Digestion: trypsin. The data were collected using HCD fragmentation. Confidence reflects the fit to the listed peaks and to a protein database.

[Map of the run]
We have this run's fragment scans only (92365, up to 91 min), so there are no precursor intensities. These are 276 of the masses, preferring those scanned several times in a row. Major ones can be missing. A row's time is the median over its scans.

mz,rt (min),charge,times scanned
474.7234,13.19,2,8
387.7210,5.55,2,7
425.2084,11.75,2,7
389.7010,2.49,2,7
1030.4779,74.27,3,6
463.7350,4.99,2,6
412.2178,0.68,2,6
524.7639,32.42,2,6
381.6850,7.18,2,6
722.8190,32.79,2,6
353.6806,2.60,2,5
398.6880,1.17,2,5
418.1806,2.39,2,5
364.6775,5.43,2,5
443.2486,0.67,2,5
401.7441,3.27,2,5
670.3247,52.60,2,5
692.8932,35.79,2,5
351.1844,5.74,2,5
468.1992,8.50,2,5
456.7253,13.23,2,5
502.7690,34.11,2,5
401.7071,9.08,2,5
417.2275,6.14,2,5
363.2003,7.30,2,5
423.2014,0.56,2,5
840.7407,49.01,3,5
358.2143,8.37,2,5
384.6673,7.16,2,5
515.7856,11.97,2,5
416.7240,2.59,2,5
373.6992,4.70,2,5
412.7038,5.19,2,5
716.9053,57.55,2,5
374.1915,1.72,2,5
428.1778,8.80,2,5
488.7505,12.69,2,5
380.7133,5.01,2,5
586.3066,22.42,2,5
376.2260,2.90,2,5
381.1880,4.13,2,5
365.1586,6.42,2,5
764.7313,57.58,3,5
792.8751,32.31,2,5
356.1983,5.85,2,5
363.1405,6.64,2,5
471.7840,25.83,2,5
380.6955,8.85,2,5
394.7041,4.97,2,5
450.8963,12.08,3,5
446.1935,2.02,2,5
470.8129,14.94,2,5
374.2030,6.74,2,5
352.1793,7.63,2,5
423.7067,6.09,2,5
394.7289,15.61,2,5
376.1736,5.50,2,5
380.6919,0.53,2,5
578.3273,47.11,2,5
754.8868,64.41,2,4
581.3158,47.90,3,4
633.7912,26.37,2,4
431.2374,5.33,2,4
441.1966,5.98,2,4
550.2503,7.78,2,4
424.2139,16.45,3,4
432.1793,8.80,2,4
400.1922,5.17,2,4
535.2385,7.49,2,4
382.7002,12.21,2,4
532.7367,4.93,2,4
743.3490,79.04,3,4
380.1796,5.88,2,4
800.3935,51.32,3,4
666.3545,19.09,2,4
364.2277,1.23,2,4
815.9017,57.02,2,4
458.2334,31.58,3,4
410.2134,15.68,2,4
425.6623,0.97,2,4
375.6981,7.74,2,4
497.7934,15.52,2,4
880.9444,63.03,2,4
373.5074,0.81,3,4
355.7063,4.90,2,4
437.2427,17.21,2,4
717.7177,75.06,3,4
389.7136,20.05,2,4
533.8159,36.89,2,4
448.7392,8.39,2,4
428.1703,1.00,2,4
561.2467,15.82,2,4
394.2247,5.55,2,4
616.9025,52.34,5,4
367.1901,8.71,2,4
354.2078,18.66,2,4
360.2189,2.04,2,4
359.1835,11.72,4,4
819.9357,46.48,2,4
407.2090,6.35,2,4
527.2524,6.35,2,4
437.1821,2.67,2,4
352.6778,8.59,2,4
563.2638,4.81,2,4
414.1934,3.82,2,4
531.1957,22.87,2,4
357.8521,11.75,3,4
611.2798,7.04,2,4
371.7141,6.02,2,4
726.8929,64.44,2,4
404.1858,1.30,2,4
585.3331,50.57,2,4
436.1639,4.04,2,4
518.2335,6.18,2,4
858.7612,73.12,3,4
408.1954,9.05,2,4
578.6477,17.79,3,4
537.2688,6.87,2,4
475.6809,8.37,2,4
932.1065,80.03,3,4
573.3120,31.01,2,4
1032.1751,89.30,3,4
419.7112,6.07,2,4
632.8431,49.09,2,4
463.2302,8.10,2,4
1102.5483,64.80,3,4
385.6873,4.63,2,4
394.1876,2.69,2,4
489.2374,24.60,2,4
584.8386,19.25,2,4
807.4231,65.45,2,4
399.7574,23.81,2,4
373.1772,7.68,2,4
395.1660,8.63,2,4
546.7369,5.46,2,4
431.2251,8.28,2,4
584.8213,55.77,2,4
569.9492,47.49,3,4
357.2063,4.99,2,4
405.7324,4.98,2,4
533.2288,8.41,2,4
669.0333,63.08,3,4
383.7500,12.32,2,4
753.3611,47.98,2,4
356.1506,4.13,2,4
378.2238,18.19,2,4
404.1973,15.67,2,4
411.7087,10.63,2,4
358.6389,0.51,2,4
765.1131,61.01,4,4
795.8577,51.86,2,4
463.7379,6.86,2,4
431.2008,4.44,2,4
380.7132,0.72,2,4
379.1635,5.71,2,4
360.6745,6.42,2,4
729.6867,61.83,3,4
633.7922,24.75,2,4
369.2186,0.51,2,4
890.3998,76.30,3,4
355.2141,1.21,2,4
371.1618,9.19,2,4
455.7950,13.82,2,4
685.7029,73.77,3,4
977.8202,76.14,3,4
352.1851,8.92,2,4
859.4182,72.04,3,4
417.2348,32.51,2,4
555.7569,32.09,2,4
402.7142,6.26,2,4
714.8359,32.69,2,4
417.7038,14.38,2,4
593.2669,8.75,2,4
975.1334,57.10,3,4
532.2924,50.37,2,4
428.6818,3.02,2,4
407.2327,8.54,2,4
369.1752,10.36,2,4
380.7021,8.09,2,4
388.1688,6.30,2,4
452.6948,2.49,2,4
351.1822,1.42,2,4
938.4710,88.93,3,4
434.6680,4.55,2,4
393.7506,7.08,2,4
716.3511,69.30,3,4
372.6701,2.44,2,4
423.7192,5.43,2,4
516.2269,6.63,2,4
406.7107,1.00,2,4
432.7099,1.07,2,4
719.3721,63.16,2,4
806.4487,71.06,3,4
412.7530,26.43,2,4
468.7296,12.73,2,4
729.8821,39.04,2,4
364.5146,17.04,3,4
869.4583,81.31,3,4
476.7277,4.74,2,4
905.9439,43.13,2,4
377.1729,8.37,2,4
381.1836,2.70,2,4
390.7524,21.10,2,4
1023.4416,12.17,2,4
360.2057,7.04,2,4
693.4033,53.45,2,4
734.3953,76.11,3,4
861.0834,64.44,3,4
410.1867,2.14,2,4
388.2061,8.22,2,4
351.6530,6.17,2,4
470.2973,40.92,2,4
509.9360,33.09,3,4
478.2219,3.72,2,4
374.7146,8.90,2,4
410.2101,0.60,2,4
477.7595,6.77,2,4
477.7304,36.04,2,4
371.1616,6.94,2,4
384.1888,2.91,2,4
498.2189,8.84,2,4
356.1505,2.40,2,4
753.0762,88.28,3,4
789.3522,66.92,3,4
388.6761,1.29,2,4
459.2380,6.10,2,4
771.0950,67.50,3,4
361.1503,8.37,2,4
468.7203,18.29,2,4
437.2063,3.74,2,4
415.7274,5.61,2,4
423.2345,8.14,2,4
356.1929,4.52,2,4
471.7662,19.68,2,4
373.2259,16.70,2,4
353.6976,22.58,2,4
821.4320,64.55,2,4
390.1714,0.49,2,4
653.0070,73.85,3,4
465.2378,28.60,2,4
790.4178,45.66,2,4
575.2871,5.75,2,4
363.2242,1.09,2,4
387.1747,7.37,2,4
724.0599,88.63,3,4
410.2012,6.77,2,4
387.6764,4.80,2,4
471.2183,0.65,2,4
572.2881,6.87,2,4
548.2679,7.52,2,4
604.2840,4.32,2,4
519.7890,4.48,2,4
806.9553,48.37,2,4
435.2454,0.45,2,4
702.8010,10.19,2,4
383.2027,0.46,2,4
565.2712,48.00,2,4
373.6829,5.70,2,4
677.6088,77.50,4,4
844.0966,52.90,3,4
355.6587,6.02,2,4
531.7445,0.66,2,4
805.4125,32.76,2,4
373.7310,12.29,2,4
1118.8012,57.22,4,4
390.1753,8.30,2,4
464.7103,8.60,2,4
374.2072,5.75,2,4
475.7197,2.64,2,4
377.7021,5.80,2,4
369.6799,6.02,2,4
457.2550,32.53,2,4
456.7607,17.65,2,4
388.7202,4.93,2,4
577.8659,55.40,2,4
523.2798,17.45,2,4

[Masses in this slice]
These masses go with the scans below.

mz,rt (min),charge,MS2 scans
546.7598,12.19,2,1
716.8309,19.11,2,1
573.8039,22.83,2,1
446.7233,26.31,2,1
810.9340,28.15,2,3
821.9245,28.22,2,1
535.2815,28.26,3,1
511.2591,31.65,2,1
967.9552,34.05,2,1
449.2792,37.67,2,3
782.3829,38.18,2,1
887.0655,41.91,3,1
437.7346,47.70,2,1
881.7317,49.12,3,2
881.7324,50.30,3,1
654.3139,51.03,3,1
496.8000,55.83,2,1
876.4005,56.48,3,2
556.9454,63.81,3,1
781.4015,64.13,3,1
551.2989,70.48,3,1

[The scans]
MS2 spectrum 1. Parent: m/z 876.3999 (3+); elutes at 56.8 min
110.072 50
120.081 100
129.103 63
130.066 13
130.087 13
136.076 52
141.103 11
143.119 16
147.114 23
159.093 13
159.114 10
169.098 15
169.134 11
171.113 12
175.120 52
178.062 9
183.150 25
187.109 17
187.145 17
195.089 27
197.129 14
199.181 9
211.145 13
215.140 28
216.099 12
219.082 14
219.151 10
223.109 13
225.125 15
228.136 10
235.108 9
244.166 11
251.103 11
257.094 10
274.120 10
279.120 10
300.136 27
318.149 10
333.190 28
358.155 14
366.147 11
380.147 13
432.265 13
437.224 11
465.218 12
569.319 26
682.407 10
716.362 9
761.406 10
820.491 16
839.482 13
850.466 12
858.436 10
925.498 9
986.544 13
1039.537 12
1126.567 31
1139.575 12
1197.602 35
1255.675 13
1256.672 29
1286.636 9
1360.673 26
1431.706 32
Candidates, best first:
1. VSMFVDDMDGVAYASNNEIHVSAR, probability 0.99
Annotated peaks: 175.12 [y1 +R], 333.19 [y3 +SA], 432.27 [y4 +V], 569.32 [y5 +H], 682.41 [y6 +I], 925.50 [y8 +NE], 1039.54 [y9 +N], 1126.57 [y10 +S], 1197.60 [y11 +A], 1360.67 [y12 +Y], 1431.71 [y13 +A], 716.36 [y13^2], 187.11 [b2 +VS], 318.15 [b3 +M], 465.22 [b4 +F], 169.10 [b2-18], 300.14 [b3-18], 159.11 [a2], 437.22 [a4], 143.12 [int VA-28], 171.11 [int VA], 219.08 [int SM], 228.14 [int GVA], 235.11 [int AY], 279.12 [int MF], 110.07 [imm(H)], 120.08 [imm(F)], 136.08 [imm(Y)]

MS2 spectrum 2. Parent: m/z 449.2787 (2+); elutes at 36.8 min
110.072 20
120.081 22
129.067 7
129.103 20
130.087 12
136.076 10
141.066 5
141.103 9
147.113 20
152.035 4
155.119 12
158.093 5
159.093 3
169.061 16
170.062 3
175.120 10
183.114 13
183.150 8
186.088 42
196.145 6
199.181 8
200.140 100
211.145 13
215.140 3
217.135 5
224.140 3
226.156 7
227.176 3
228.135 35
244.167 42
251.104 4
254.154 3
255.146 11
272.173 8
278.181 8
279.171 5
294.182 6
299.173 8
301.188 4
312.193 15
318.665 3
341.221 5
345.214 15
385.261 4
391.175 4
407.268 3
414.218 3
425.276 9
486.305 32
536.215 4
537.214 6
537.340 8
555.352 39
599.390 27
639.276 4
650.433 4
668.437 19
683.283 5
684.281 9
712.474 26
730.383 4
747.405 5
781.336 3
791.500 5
Candidates, best first:
1. GQLITLPR, probability 0.99
Annotated peaks: 175.12 [y1 +R], 272.17 [y2 +P], 385.26 [y3 +L], 486.31 [y4 +T], 599.39 [y5 +I], 712.47 [y6 +L], 186.09 [b2 +GQ], 299.17 [b3 +L], 255.15 [y2-17], 169.06 [b2-17], 158.09 [a2], 294.18 [int TLP-18], 312.19 [int TLP], 425.28 [int ITLP]
Likely also present: NIIPLTPK, charge 2, m/z 448.28; its peaks: 147.11 [y1], 228.14 [b2], 244.17 [y2], 341.22 [b3], 345.21 [y3], 555.35 [y5], 668.44 [y6]

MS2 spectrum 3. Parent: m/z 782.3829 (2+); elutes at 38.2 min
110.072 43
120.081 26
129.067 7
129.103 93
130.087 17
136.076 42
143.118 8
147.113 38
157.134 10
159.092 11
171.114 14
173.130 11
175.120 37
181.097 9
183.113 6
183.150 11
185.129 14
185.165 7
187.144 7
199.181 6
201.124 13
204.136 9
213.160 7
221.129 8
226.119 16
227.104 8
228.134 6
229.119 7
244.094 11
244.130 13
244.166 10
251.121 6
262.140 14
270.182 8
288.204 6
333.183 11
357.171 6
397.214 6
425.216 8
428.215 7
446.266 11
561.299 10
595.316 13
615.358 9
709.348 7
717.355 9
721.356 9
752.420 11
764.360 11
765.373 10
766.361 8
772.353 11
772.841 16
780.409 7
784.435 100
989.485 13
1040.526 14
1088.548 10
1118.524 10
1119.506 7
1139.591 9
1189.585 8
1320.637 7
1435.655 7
Candidates, best first:
1. KDMTVEEAVDLADK, probability 0.99
Annotated peaks: 147.11 [y1 +K], 262.14 [y2 +D], 333.18 [y3 +A], 446.27 [y4 +L], 989.49 [y9], 1088.55 [y10 +V], 1189.59 [y11 +T], 1320.64 [y12 +M], 1435.66 [y13 +D], 244.13 [b2 +KD], 1118.52 [b10], 129.10 [y1-18], 130.09 [y1-17], 226.12 [b2-18], 227.10 [b2-17]

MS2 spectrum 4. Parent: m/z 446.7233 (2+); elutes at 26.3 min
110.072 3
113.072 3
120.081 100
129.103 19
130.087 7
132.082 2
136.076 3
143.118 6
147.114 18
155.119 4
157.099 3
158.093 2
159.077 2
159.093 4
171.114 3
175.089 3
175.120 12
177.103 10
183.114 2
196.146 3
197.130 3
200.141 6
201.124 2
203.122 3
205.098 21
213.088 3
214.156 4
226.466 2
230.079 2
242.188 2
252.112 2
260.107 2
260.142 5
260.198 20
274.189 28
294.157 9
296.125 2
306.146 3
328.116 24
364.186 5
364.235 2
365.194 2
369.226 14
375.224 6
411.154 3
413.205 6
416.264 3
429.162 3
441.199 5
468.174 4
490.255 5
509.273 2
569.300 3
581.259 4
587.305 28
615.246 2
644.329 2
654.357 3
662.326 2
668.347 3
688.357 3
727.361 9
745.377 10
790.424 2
Candidates, best first:
1. FGTPDDLK, probability 0.99
Annotated peaks: 147.11 [y1 +K], 260.20 [y2 +L], 375.22 [y3 +D], 490.26 [y4 +D], 587.31 [y5 +P], 294.16 [y5^2], 688.36 [y6 +T], 745.38 [y7 +G], 205.10 [b2 +FG], 306.15 [b3 +T], 129.10 [y1-18], 130.09 [y1-17], 242.19 [y2-18], 569.30 [y5-18], 727.36 [y7-18], 364.19 [y7-18^2], 615.25 [b6-18], 177.10 [a2], 159.08 [int GT], 213.09 [int PD], 328.12 [int PDD], 429.16 [int TPDD], 441.20 [int PDDL], 120.08 [imm(F)]

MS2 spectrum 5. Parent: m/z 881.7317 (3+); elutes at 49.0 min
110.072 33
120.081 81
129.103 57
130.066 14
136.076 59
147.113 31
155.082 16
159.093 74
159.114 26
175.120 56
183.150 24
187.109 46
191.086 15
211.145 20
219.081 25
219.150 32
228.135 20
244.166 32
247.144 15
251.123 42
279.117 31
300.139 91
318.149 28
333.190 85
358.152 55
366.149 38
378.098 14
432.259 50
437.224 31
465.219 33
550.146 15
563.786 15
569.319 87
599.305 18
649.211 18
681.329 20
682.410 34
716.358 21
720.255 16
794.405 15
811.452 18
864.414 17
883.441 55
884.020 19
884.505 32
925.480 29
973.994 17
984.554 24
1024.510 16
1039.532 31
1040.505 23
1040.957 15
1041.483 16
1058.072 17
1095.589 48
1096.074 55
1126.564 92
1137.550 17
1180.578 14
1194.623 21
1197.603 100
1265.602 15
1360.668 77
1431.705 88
Relative to scan 1, the neutral mass is about 16.00 Da heavier. The peaks in common include that scan's y4, y5, y9, y10, y11, y12, y13 and y13^2.
Candidates, best first:
1. VSMFVDDM(+15.99)DGVAYASNNEIHVSAR, probability 0.99
Annotated peaks: 175.12 [y1 +R], 333.19 [y3 +SA], 432.26 [y4 +V], 569.32 [y5 +H], 811.45 [y7 +EI], 1039.53 [y9 +NN], 1126.56 [y10 +S], 563.79 [y10^2], 1197.60 [y11 +A], 599.31 [y11^2], 1360.67 [y12 +Y], 1431.71 [y13 +A], 716.36 [y13^2], 794.41 [y15^2 +GV], 187.11 [b2 +VS], 318.15 [b3 +M], 465.22 [b4 +F], 1180.58 [y11-17], 300.14 [b3-18], 159.11 [a2], 437.22 [a4], 191.09 [int SM-28], 219.08 [int SM], 219.15 [int FV-28], 228.14 [int GVA], 247.14 [int FV], 251.12 [int MF-28], 279.12 [int MF], 366.15 [int SMF], 378.10 [int DDM(+15.99)], 110.07 [imm(H)], 120.08 [imm(F)], 136.08 [imm(Y)]

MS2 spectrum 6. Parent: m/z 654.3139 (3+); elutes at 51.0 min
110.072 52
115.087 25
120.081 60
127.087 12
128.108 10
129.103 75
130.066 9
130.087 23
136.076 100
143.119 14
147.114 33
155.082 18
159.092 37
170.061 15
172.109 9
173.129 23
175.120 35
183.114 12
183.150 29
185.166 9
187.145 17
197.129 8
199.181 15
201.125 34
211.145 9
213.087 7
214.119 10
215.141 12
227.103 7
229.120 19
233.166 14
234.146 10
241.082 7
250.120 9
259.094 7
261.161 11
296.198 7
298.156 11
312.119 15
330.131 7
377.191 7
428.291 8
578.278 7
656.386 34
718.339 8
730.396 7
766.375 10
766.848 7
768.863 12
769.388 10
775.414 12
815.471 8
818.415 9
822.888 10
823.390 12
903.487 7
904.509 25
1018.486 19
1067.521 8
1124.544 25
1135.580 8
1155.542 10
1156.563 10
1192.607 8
Candidates, best first:
1. WKDIVDFDDHLDDISK, probability 0.60
Annotated peaks: 147.11 [y1 +K], 234.15 [y2 +S], 766.38 [y13^2], 129.10 [y1-18], 130.09 [y1-17], 298.16 [b2-17], 110.07 [imm(H)], 120.08 [imm(F)], 159.09 [imm(W)]

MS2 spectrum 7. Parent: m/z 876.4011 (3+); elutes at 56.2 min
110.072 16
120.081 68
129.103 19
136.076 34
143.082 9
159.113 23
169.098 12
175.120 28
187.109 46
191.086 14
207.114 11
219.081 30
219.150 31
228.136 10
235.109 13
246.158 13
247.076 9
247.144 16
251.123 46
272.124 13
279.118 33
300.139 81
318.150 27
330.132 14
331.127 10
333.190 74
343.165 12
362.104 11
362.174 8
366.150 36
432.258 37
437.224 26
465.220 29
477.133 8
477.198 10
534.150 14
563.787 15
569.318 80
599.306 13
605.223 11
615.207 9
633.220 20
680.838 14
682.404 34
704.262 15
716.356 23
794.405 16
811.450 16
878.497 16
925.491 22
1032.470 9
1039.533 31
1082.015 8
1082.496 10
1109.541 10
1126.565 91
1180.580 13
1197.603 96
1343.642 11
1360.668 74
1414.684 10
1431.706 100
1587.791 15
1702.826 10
Same precursor as scan 1. The peaks in common include scan 1's y6, y8, y9, y10, y11, y12, y13 and y13^2.
Candidates, best first:
1. VSMFVDDMDGVAYASNNEIHVSAR, probability 0.99
Annotated peaks: 175.12 [y1 +R], 246.16 [y2 +A], 333.19 [y3 +S], 432.26 [y4 +V], 569.32 [y5 +H], 682.40 [y6 +I], 811.45 [y7 +E], 925.49 [y8 +N], 1039.53 [y9 +N], 1126.57 [y10 +S], 563.79 [y10^2], 1197.60 [y11 +A], 599.31 [y11^2], 1360.67 [y12 +Y], 680.84 [y12^2], 1431.71 [y13 +A], 716.36 [y13^2], 1587.79 [y15 +GV], 794.41 [y15^2], 1702.83 [y16 +D], 1032.47 [y19^2 +DDM], 187.11 [b2 +VS], 318.15 [b3 +M], 465.22 [b4 +F], 1109.54 [y10-17], 1180.58 [y11-17], 1343.64 [y12-17], 1414.68 [y13-17], 169.10 [b2-18], 300.14 [b3-18], 159.11 [a2], 437.22 [a4], 191.09 [int SM-28], 207.11 [int AY-28], 219.08 [int SM], 219.15 [int FV-28], 228.14 [int GVA], 235.11 [int AY], 247.08 [int DM], 247.14 [int FV], 251.12 [int MF-28], 272.12 [int DGV], 279.12 [int MF], 330.13 [int VDD], 343.17 [int DGVA], 362.10 [int DDM], 362.17 [int FVD], 366.15 [int SMF], 477.13 [int DDMD], 477.20 [int FVDD], 110.07 [imm(H)], 120.08 [imm(F)], 136.08 [imm(Y)]

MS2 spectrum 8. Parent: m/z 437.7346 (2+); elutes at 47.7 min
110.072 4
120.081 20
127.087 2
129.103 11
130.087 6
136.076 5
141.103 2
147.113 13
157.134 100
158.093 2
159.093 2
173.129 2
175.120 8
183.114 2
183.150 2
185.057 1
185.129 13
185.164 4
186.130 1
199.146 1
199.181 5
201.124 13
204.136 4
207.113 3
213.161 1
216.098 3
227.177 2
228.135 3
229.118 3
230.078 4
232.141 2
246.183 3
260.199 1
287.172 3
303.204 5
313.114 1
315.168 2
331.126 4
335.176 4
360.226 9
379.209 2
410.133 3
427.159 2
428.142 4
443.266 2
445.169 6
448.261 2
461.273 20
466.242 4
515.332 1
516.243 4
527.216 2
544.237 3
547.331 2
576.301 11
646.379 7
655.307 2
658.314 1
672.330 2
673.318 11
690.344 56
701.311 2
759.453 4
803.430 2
Candidates, best first:
1. AINDTGGVK, probability 0.99
Annotated peaks: 147.11 [y1 +K], 246.18 [y2 +V], 303.20 [y3 +G], 360.23 [y4 +G], 461.27 [y5 +T], 576.30 [y6 +D], 690.34 [y7 +N], 803.43 [y8 +I], 185.13 [b2 +AI], 129.10 [y1-18], 130.09 [y1-17], 443.27 [y5-18], 672.33 [y7-18], 673.32 [y7-17], 157.13 [a2], 216.10 [int TGG], 228.14 [int IN], 230.08 [int ND], 313.11 [int NDT-18], 315.17 [int TGGV], 331.13 [int NDT]

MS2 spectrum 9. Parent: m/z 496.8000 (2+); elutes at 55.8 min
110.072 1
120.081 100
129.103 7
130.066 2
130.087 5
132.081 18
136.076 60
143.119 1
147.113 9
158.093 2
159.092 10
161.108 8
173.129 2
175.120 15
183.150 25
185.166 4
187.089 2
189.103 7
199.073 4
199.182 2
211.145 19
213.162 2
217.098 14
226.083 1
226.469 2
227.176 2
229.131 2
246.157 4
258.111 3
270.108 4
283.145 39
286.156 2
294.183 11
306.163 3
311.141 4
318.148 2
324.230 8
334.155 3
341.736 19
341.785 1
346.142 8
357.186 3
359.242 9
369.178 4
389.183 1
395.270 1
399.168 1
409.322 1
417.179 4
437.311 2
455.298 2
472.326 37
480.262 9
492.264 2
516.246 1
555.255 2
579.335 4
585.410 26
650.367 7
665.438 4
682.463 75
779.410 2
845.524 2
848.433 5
Candidates, best first:
1. FYPLLLAR, probability 0.99
Annotated peaks: 175.12 [y1 +R], 246.16 [y2 +A], 359.24 [y3 +L], 472.33 [y4 +L], 585.41 [y5 +L], 682.46 [y6 +P], 341.74 [y6^2], 845.52 [y7 +Y], 311.14 [b2 +FY], 158.09 [y1-17], 229.13 [y2-17], 455.30 [y4-17], 665.44 [y6-17], 283.15 [a2], 183.15 [int PL-28], 199.18 [int LL-28], 211.15 [int PL], 227.18 [int LL], 324.23 [int PLL], 437.31 [int PLLL], 120.08 [imm(F)], 136.08 [imm(Y)]

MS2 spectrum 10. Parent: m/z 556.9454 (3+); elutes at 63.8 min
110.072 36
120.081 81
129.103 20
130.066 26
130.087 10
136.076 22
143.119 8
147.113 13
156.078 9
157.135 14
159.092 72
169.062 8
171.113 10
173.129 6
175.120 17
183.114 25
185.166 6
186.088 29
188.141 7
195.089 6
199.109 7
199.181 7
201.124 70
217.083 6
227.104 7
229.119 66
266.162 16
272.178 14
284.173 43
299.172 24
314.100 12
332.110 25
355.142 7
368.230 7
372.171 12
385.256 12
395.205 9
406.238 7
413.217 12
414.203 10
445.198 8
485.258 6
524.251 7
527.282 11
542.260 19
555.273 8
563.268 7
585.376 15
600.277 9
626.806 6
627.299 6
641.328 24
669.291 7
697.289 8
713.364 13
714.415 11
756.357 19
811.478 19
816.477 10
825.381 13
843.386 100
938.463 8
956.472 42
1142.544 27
Candidates, best first:
1. LDLGQWLSDVEEHK, probability 0.99
Annotated peaks: 147.11 [y1 +K], 284.17 [y2 +H], 413.22 [y3 +E], 542.26 [y4 +E], 641.33 [y5 +V], 756.36 [y6 +D], 843.39 [y7 +S], 956.47 [y8 +L], 1142.54 [y9 +W], 229.12 [b2 +LD], 527.28 [b5 +LGQ], 713.36 [b6 +W], 129.10 [y1-18], 130.09 [y1-17], 266.16 [y2-18], 395.21 [y3-18], 524.25 [y4-18], 825.38 [y7-18], 938.46 [y8-18], 563.27 [y9-17^2], 626.81 [y10-18^2], 627.30 [y10-17^2], 201.12 [a2], 143.12 [int LG-28], 171.11 [int LG], 186.09 [int GQ], 299.17 [int LGQ], 372.17 [int GQW], 110.07 [imm(H)], 159.09 [imm(W)]

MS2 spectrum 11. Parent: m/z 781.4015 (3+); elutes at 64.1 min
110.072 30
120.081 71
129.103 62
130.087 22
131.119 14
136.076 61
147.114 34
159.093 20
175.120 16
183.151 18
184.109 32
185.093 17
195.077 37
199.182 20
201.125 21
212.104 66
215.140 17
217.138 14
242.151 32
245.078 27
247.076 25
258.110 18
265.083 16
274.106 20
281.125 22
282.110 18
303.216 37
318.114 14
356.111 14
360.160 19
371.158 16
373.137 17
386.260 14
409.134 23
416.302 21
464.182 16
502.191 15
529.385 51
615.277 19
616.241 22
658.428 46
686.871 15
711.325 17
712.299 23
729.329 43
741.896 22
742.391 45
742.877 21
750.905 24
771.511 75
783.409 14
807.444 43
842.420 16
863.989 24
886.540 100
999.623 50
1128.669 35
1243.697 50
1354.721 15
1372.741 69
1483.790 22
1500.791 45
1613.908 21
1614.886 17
Candidates, best first:
1. NPSADMLLQEDELDLELIRK, probability 0.98
Annotated peaks: 147.11 [y1 +K], 303.22 [y2 +R], 416.30 [y3 +I], 529.39 [y4 +L], 658.43 [y5 +E], 771.51 [y6 +L], 386.26 [y6^2], 886.54 [y7 +D], 999.62 [y8 +L], 1128.67 [y9 +E], 1243.70 [y10 +D], 1372.74 [y11 +E], 686.87 [y11^2], 1500.79 [y12 +Q], 750.91 [y12^2], 807.44 [y13^2 +L], 863.99 [y14^2 +L], 212.10 [b2 +NP], 616.24 [b6], 729.33 [b7 +L], 842.42 [b8 +L], 129.10 [y1-18], 130.09 [y1-17], 1354.72 [y11-18], 741.90 [y12-18^2], 742.39 [y12-17^2], 195.08 [b2-17], 281.13 [b3-18], 282.11 [b3-17], 712.30 [b7-17], 184.11 [a2], 185.09 [int PS], 242.15 [int LQ], 245.08 [int ED], 247.08 [int DM], 258.11 [int QE], 274.11 [int SAD], 318.11 [int ADM], 360.16 [int DML], 371.16 [int PSAD], 373.14 [int QED]

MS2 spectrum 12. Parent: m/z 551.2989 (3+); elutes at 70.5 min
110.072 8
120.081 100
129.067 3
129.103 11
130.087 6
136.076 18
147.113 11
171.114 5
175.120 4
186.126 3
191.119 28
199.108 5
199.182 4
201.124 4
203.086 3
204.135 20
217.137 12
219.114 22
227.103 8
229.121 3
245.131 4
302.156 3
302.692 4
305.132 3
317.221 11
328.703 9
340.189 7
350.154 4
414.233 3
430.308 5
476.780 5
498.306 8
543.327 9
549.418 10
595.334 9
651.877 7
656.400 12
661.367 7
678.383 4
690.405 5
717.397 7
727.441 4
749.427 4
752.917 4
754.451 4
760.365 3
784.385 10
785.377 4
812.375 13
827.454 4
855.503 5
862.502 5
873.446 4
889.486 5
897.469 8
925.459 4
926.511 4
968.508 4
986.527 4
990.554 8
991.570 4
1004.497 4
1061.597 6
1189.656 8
Candidates, best first: no reliable match

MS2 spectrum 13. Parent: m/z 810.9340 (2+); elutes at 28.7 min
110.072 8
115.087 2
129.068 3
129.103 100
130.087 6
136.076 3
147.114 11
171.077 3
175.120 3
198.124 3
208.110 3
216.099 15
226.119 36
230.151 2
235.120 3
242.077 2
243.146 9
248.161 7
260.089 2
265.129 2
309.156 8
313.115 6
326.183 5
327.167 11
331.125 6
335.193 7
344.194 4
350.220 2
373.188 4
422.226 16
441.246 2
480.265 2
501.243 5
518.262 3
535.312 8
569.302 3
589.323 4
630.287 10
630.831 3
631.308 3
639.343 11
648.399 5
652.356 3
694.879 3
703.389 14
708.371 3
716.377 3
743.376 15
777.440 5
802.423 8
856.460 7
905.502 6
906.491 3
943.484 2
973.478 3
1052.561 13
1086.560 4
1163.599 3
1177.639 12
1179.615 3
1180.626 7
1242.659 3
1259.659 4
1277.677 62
Candidates, best first:
1. TNKPQFQEIISSTK, probability 0.99
Annotated peaks: 147.11 [y1 +K], 248.16 [y2 +T], 335.19 [y3 +S], 422.23 [y4 +S], 535.31 [y5 +I], 648.40 [y6 +I], 777.44 [y7 +E], 905.50 [y8 +Q], 1052.56 [y9 +F], 1180.63 [y10 +Q], 1277.68 [y11 +P], 639.34 [y11^2], 703.39 [y12^2 +K], 216.10 [b2 +TN], 344.19 [b3 +K], 441.25 [b4 +P], 569.30 [b5 +Q], 716.38 [b6 +F], 973.48 [b8 +QE], 1086.56 [b9 +I], 129.10 [y1-18], 130.09 [y1-17], 230.15 [y2-18], 1163.60 [y10-17], 1259.66 [y11-18], 630.83 [y11-17^2], 694.88 [y12-17^2], 326.18 [b3-18], 327.17 [b3-17], 802.42 [prec-17^2], 198.12 [int PQ-28], 226.12 [int PQ], 243.15 [int NK], 373.19 [int PQF], 501.24 [int PQFQ], 518.26 [int FQEI], 630.29 [int PQFQE], 743.38 [int PQFQEI]

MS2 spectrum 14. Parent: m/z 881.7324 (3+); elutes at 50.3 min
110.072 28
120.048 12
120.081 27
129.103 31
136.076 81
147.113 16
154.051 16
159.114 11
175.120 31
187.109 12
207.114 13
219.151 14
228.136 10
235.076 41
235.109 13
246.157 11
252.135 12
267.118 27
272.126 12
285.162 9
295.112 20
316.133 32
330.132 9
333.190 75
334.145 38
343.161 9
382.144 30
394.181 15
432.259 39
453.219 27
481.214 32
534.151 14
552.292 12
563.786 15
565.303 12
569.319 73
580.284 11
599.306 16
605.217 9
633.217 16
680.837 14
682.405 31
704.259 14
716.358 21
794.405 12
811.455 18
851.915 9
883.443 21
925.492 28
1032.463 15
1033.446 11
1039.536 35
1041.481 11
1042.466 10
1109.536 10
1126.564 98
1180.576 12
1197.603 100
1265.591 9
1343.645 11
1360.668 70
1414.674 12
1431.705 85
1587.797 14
The same precursor as scan 5. A modification may sit on another residue here, which would move the fragments between the two sites. Shared peaks include scan 5's y10, y10^2, y11, y11^2, y12, y13, y13^2 and y15^2.
Candidates, best first:
1. VSM(+15.99)FVDDMDGVAYASNNEIHVSAR, probability 0.99
Annotated peaks: 175.12 [y1 +R], 246.16 [y2 +A], 333.19 [y3 +S], 432.26 [y4 +V], 569.32 [y5 +H], 285.16 [y5^2], 682.41 [y6 +I], 925.49 [y8 +NE], 1039.54 [y9 +N], 1126.56 [y10 +S], 563.79 [y10^2], 1197.60 [y11 +A], 599.31 [y11^2], 1360.67 [y12 +Y], 680.84 [y12^2], 1431.71 [y13 +A], 716.36 [y13^2], 1587.80 [y15 +GV], 794.41 [y15^2], 851.92 [y16^2 +D], 1032.46 [y19^2 +DDM], 187.11 [b2 +VS], 334.15 [b3 +M(+15.99)], 481.21 [b4 +F], 580.28 [b5 +V], 552.29 [y5-17], 1109.54 [y10-17], 1180.58 [y11-17], 1343.65 [y12-17], 1414.67 [y13-17], 316.13 [b3-18], 159.11 [a2], 453.22 [a4], 207.11 [int AY-28], 228.14 [int GVA], 235.08 [int SM(+15.99)], 235.11 [int AY], 267.12 [int M(+15.99)F-28], 272.13 [int DGV], 295.11 [int M(+15.99)F], 330.13 [int VDD], 343.16 [int DGVA], 382.14 [int SM(+15.99)F], 394.18 [int M(+15.99)FV], 110.07 [imm(H)], 120.08 [imm(F)], 136.08 [imm(Y)]

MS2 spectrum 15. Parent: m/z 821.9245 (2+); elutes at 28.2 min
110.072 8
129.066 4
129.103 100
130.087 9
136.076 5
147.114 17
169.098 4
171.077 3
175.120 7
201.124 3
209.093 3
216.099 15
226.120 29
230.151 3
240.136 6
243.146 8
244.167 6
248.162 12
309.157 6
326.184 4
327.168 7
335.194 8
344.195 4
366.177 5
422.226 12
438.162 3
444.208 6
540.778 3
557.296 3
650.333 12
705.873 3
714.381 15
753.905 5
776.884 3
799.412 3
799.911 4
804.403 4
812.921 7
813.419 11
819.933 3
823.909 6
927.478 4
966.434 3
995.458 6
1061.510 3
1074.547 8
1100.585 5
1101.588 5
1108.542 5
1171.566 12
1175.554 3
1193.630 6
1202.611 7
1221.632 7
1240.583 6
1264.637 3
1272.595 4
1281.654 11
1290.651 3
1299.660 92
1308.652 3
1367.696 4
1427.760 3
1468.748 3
Relative to scan 13, the neutral mass is about 21.98 Da heavier. Recurring here: scan 13's b2, b3, y1, y2, y3 and y4. Moved by the same mass: that scan's b8 to 995.46, b9 to 1108.54, y7 to 799.41, y8 to 927.48, y9 to 1074.55.
Candidates, best first:
1. TNKPQFQEIISSTK with a sodium ion in place of a proton (+21.982 Da); the site is not settled, probability 0.90
Annotated peaks: 147.11 [y1 +K], 248.16 [y2 +T], 335.19 [y3 +S], 422.23 [y4 +S], 799.41 [y7 +E(+21.98)II], 927.48 [y8 +Q], 1074.55 [y9 +F], 1202.61 [y10 +Q], 1299.66 [y11 +P], 650.33 [y11^2], 1427.76 [y12 +K], 714.38 [y12^2], 216.10 [b2 +TN], 344.20 [b3 +K], 995.46 [b8], 1108.54 [b9 +I], 1221.63 [b10 +I], 1308.65 [b11 +S], 129.10 [y1-18], 130.09 [y1-17], 230.15 [y2-18], 1281.65 [y11-18], 705.87 [y12-17^2], 326.18 [b3-18], 327.17 [b3-17], 1290.65 [b11-18], 1193.63 [a10], 812.92 [prec-18^2], 813.42 [prec-17^2], 201.12 [int IS], 226.12 [int PQ], 243.15 [int NK]

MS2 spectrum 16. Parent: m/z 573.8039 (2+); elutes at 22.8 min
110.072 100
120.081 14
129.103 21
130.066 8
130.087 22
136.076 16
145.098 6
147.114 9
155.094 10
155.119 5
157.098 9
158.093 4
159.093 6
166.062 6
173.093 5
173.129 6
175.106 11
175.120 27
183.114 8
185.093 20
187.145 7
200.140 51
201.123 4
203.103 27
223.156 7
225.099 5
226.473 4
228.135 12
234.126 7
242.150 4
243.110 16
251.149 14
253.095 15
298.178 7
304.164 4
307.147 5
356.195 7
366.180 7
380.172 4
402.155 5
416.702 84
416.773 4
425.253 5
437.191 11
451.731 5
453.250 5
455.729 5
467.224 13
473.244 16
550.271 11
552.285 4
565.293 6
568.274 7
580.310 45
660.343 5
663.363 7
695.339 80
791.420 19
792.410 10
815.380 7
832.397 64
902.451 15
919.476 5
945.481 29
Candidates, best first:
1. NLQGALLGHHS, probability 0.99
Annotated peaks: 243.11 [y2 +HS], 380.17 [y3 +H], 437.19 [y4 +G], 550.27 [y5 +L], 663.36 [y6 +L], 791.42 [y8 +GA], 919.48 [y9 +Q], 228.14 [b2 +NL], 356.20 [b3 +Q], 225.10 [y2-18], 902.45 [y9-17], 451.73 [y9-17^2], 467.22 [b5-17], 580.31 [b6-17], 200.14 [a2], 565.29 [prec-17^2], 242.15 [int GAL], 110.07 [imm(H)]
Likely also present: TTLHDLYER, charge 2, m/z 574.29; its peaks: 175.12 [y1], 203.10 [b2], 304.16 [y2], 453.25 [b4], 568.27 [b5], 695.34 [y5], 832.40 [y6], 945.48 [y7]

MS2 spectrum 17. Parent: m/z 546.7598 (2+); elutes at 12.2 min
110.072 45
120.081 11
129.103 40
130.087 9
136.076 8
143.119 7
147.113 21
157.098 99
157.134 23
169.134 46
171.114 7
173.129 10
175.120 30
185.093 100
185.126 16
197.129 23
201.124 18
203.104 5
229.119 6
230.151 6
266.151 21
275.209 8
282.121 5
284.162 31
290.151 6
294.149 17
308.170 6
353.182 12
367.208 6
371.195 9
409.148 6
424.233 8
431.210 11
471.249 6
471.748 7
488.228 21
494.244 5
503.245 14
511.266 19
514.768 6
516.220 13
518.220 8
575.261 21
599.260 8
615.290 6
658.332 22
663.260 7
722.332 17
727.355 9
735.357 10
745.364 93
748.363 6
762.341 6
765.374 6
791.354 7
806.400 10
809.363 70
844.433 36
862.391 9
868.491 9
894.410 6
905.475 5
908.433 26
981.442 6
Candidates, best first:
1. SPVSFSGHM(+15.99)K, probability 0.99
Annotated peaks: 147.11 [y1 +K], 294.15 [y2 +M(+15.99)], 431.21 [y3 +H], 488.23 [y4 +G], 575.26 [y5 +S], 722.33 [y6 +F], 809.36 [y7 +S], 908.43 [y8 +V], 503.25 [y9^2 +P], 185.09 [b2 +SP], 284.16 [b3 +V], 371.20 [b4 +S], 129.10 [y1-18], 130.09 [y1-17], 230.15 [y2-64], 367.21 [y3-64], 424.23 [y4-64], 511.27 [y5-64], 658.33 [y6-64], 745.36 [y7-64], 791.35 [y7-18], 844.43 [y8-64], 471.25 [y9-64^2], 494.24 [y9-18^2], 266.15 [b3-18], 353.18 [b4-18], 157.10 [a2], 169.13 [int PV-28], 197.13 [int PV], 282.12 [int SGH], 110.07 [imm(H)], 120.08 [imm(F)], 471.75 [y9-64^2 M+1]

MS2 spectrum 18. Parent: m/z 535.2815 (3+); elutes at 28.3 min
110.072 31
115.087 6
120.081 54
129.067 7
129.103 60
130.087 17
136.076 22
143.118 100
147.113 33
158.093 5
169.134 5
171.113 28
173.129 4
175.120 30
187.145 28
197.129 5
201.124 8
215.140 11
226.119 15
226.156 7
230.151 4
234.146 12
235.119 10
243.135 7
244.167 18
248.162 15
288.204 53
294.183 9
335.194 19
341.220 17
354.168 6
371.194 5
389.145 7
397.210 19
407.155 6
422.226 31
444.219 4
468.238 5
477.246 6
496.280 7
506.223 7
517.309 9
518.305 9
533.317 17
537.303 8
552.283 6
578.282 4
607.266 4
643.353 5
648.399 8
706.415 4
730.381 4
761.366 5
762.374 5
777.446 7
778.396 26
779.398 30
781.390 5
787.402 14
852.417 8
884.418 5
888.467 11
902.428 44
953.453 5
Candidates, best first:
1. TN(-17.03)KPQFQEIISSTK, probability 0.50
2. TNKPQ(-17.03)FQEIISSTK, probability 0.20
Annotated peaks (first sequence): 147.11 [y1 +K], 248.16 [y2 +T], 335.19 [y3 +S], 422.23 [y4 +S], 648.40 [y6 +II], 777.45 [y7 +E], 552.28 [b5], 129.10 [y1-18], 130.09 [y1-17], 230.15 [y2-18], 888.47 [y8-17], 371.19 [int QEI], 120.08 [imm(F)]

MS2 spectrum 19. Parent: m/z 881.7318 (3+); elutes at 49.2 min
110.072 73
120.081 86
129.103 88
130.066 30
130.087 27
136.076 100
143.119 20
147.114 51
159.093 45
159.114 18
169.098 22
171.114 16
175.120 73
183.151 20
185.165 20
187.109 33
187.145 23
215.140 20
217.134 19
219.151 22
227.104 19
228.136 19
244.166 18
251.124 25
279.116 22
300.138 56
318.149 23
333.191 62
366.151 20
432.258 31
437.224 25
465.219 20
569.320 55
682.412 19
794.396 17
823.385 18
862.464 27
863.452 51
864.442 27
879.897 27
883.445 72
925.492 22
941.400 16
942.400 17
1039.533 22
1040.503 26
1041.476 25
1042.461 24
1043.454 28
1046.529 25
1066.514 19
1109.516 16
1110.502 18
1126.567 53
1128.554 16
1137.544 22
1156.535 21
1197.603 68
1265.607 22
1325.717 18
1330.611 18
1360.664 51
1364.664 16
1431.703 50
The same precursor as scan 5 and at about the same time. The peaks in common include scan 5's y4, y5, y9, y10, y11, y12, y13 and y15^2.
Candidates, best first:
1. VSMFVDDM(+15.99)DGVAYASNNEIHVSAR, probability 0.99
Annotated peaks: 175.12 [y1 +R], 333.19 [y3 +SA], 432.26 [y4 +V], 569.32 [y5 +H], 925.49 [y8 +NEI], 1039.53 [y9 +N], 1126.57 [y10 +S], 1197.60 [y11 +A], 1360.66 [y12 +Y], 1431.70 [y13 +A], 794.40 [y15^2 +GV], 187.11 [b2 +VS], 318.15 [b3 +M], 465.22 [b4 +F], 169.10 [b2-18], 300.14 [b3-18], 159.11 [a2], 437.22 [a4], 143.12 [int VA-28], 171.11 [int VA], 228.14 [int GVA], 251.12 [int MF-28], 279.12 [int MF], 366.15 [int SMF], 110.07 [imm(H)], 120.08 [imm(F)], 136.08 [imm(Y)]

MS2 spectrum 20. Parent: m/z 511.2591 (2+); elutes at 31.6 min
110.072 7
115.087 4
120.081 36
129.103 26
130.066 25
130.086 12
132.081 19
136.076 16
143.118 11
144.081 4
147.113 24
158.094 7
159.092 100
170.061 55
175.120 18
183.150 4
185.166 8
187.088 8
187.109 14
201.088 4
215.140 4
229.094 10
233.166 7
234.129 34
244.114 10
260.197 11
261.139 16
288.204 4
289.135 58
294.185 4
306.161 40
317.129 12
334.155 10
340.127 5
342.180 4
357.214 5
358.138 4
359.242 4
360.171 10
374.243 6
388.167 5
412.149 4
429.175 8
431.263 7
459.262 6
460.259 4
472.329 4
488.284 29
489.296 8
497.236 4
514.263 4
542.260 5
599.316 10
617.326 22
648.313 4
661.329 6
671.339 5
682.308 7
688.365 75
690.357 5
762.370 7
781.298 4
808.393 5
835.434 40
Candidates, best first:
1. WFAEGGNLK, probability 0.99
Annotated peaks: 147.11 [y1 +K], 260.20 [y2 +L], 374.24 [y3 +N], 431.26 [y4 +G], 488.28 [y5 +G], 617.33 [y6 +E], 688.37 [y7 +A], 835.43 [y8 +F], 334.16 [b2 +WF], 129.10 [y1-18], 130.09 [y1-17], 357.21 [y3-17], 599.32 [y6-18], 671.34 [y7-17], 306.16 [a2], 201.09 [int AE], 229.09 [int GGN], 342.18 [int GGNL], 358.14 [int EGGN], 120.08 [imm(F)], 159.09 [imm(W)]

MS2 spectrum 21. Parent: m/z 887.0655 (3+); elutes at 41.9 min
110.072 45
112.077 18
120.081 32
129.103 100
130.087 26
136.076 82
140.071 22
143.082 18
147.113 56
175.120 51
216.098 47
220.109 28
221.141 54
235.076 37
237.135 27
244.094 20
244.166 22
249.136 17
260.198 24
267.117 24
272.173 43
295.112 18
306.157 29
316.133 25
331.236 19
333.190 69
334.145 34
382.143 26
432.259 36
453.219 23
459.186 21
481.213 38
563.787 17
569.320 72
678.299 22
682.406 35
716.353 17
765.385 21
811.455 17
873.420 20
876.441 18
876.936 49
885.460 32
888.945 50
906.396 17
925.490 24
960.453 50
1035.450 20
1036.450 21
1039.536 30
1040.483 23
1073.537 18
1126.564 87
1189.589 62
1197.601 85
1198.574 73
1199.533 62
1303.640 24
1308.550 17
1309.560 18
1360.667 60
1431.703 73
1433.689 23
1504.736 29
Compared with scan 14, this peptide measures about 16.00 Da heavier. Shared peaks include scan 14's y8, y9, y10, y10^2, y11, y12, y13 and y13^2.
Candidates, best first:
1. VSM(+15.99)FVDDM(+15.99)DGVAYASNNEIHVSAR, probability 0.99
Annotated peaks: 175.12 [y1 +R], 333.19 [y3 +SA], 432.26 [y4 +V], 569.32 [y5 +H], 682.41 [y6 +I], 811.46 [y7 +E], 925.49 [y8 +N], 1039.54 [y9 +N], 1126.56 [y10 +S], 563.79 [y10^2], 1197.60 [y11 +A], 1360.67 [y12 +Y], 1431.70 [y13 +A], 716.35 [y13^2], 334.15 [b3 +VSM(+15.99)], 481.21 [b4 +F], 316.13 [b3-18], 453.22 [a4], 216.10 [int NE-28], 235.08 [int SM(+15.99)], 237.14 [int HV], 244.09 [int NE], 267.12 [int M(+15.99)F-28], 295.11 [int M(+15.99)F], 382.14 [int SM(+15.99)F], 110.07 [imm(H)], 120.08 [imm(F)], 136.08 [imm(Y)]

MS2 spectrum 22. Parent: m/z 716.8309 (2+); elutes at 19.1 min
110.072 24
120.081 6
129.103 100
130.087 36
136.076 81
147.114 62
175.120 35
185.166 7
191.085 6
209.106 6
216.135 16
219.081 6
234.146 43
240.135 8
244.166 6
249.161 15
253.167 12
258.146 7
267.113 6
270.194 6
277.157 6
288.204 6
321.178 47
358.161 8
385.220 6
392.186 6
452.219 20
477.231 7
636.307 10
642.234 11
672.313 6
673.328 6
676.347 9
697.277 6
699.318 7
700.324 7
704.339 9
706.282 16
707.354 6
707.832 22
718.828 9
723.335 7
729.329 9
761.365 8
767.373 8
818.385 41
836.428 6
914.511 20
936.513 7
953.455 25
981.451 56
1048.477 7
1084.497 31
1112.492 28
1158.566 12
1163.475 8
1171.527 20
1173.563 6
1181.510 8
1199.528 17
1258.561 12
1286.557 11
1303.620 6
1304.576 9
Candidates, best first:
1. LRDTSMGGYMSSK, probability 0.99
Annotated peaks: 147.11 [y1 +K], 234.15 [y2 +S], 321.18 [y3 +S], 452.22 [y4 +M], 729.33 [y7 +GGY], 1163.48 [y11], 270.19 [b2 +LR], 385.22 [b3 +D], 704.34 [b6 +TSM], 761.37 [b7 +G], 818.39 [b8 +G], 981.45 [b9 +Y], 1112.49 [b10 +M], 1199.53 [b11 +S], 1286.56 [b12 +S], 129.10 [y1-18], 130.09 [y1-17], 216.14 [y2-18], 253.17 [b2-17], 1181.51 [b11-18], 676.35 [a6], 953.46 [a9], 1084.50 [a10], 1171.53 [a11], 1258.56 [a12], 707.83 [prec-18^2], 191.09 [int SM-28], 219.08 [int SM], 136.08 [imm(Y)]

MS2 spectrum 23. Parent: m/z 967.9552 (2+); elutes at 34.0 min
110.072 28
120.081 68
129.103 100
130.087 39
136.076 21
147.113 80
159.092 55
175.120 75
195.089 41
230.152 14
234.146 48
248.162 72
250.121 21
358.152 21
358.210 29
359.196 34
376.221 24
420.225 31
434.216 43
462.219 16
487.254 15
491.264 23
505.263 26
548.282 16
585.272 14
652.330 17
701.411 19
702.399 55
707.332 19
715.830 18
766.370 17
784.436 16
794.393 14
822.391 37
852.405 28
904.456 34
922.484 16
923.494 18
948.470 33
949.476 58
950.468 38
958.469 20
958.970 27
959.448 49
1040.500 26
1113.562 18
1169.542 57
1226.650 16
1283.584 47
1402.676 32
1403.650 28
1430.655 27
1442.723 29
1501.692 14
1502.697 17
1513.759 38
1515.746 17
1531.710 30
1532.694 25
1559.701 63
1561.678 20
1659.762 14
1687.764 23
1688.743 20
Candidates, best first:
1. NYRPQYFAENFEQTK, probability 0.99
Annotated peaks: 147.11 [y1 +K], 248.16 [y2 +T], 376.22 [y3 +Q], 505.26 [y4 +E], 652.33 [y5 +F], 766.37 [y6 +N], 1501.69 [y12], 434.22 [b3 +NYR], 822.39 [b6 +PQY], 1040.50 [b8 +FA], 1169.54 [b9 +E], 585.27 [b9^2], 1283.58 [b10 +N], 1430.66 [b11 +F], 715.83 [b11^2], 1559.70 [b12 +E], 1687.76 [b13 +Q], 129.10 [y1-18], 130.09 [y1-17], 230.15 [y2-18], 358.21 [y3-18], 359.20 [y3-17], 487.25 [y4-18], 250.12 [a2], 794.39 [a6], 1531.71 [a12], 1659.76 [a13], 959.45 [prec-17^2], 120.08 [imm(F)], 136.08 [imm(Y)], 1502.70 [y12 M+1]
Likely also present: RVSAGLAENQSLSEAWSK, charge 2, m/z 966.99; its peaks: 234.15 [y2], 420.23 [y3], 491.26 [y4], 784.44 [b8], 1113.56 [b11], 1226.65 [b12], 1442.72 [b14], 1513.76 [b15]

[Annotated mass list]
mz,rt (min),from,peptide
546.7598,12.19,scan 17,SPVSFSGHM(+15.99)K
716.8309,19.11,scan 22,LRDTSMGGYMSSK
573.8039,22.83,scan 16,NLQGALLGHHS
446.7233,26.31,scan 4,FGTPDDLK
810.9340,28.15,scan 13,TNKPQFQEIISSTK
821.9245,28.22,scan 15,"TNKPQFQEIISSTK, carrying a sodium ion in place of a proton (+21.982 Da) at an undetermined site"
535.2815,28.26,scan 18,TN(-17.03)KPQFQEIISSTK (only a guess)
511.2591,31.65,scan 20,WFAEGGNLK
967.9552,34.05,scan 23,NYRPQYFAENFEQTK
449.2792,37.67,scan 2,GQLITLPR
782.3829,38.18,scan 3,KDMTVEEAVDLADK
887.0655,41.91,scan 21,VSM(+15.99)FVDDM(+15.99)DGVAYASNNEIHVSAR
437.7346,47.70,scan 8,AINDTGGVK
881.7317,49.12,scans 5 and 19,VSMFVDDM(+15.99)DGVAYASNNEIHVSAR
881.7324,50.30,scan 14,VSM(+15.99)FVDDMDGVAYASNNEIHVSAR
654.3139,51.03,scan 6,WKDIVDFDDHLDDISK (uncertain)
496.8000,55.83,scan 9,FYPLLLAR
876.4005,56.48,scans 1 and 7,VSMFVDDMDGVAYASNNEIHVSAR
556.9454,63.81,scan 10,LDLGQWLSDVEEHK
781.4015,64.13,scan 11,NPSADMLLQEDELDLELIRK
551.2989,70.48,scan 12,unknown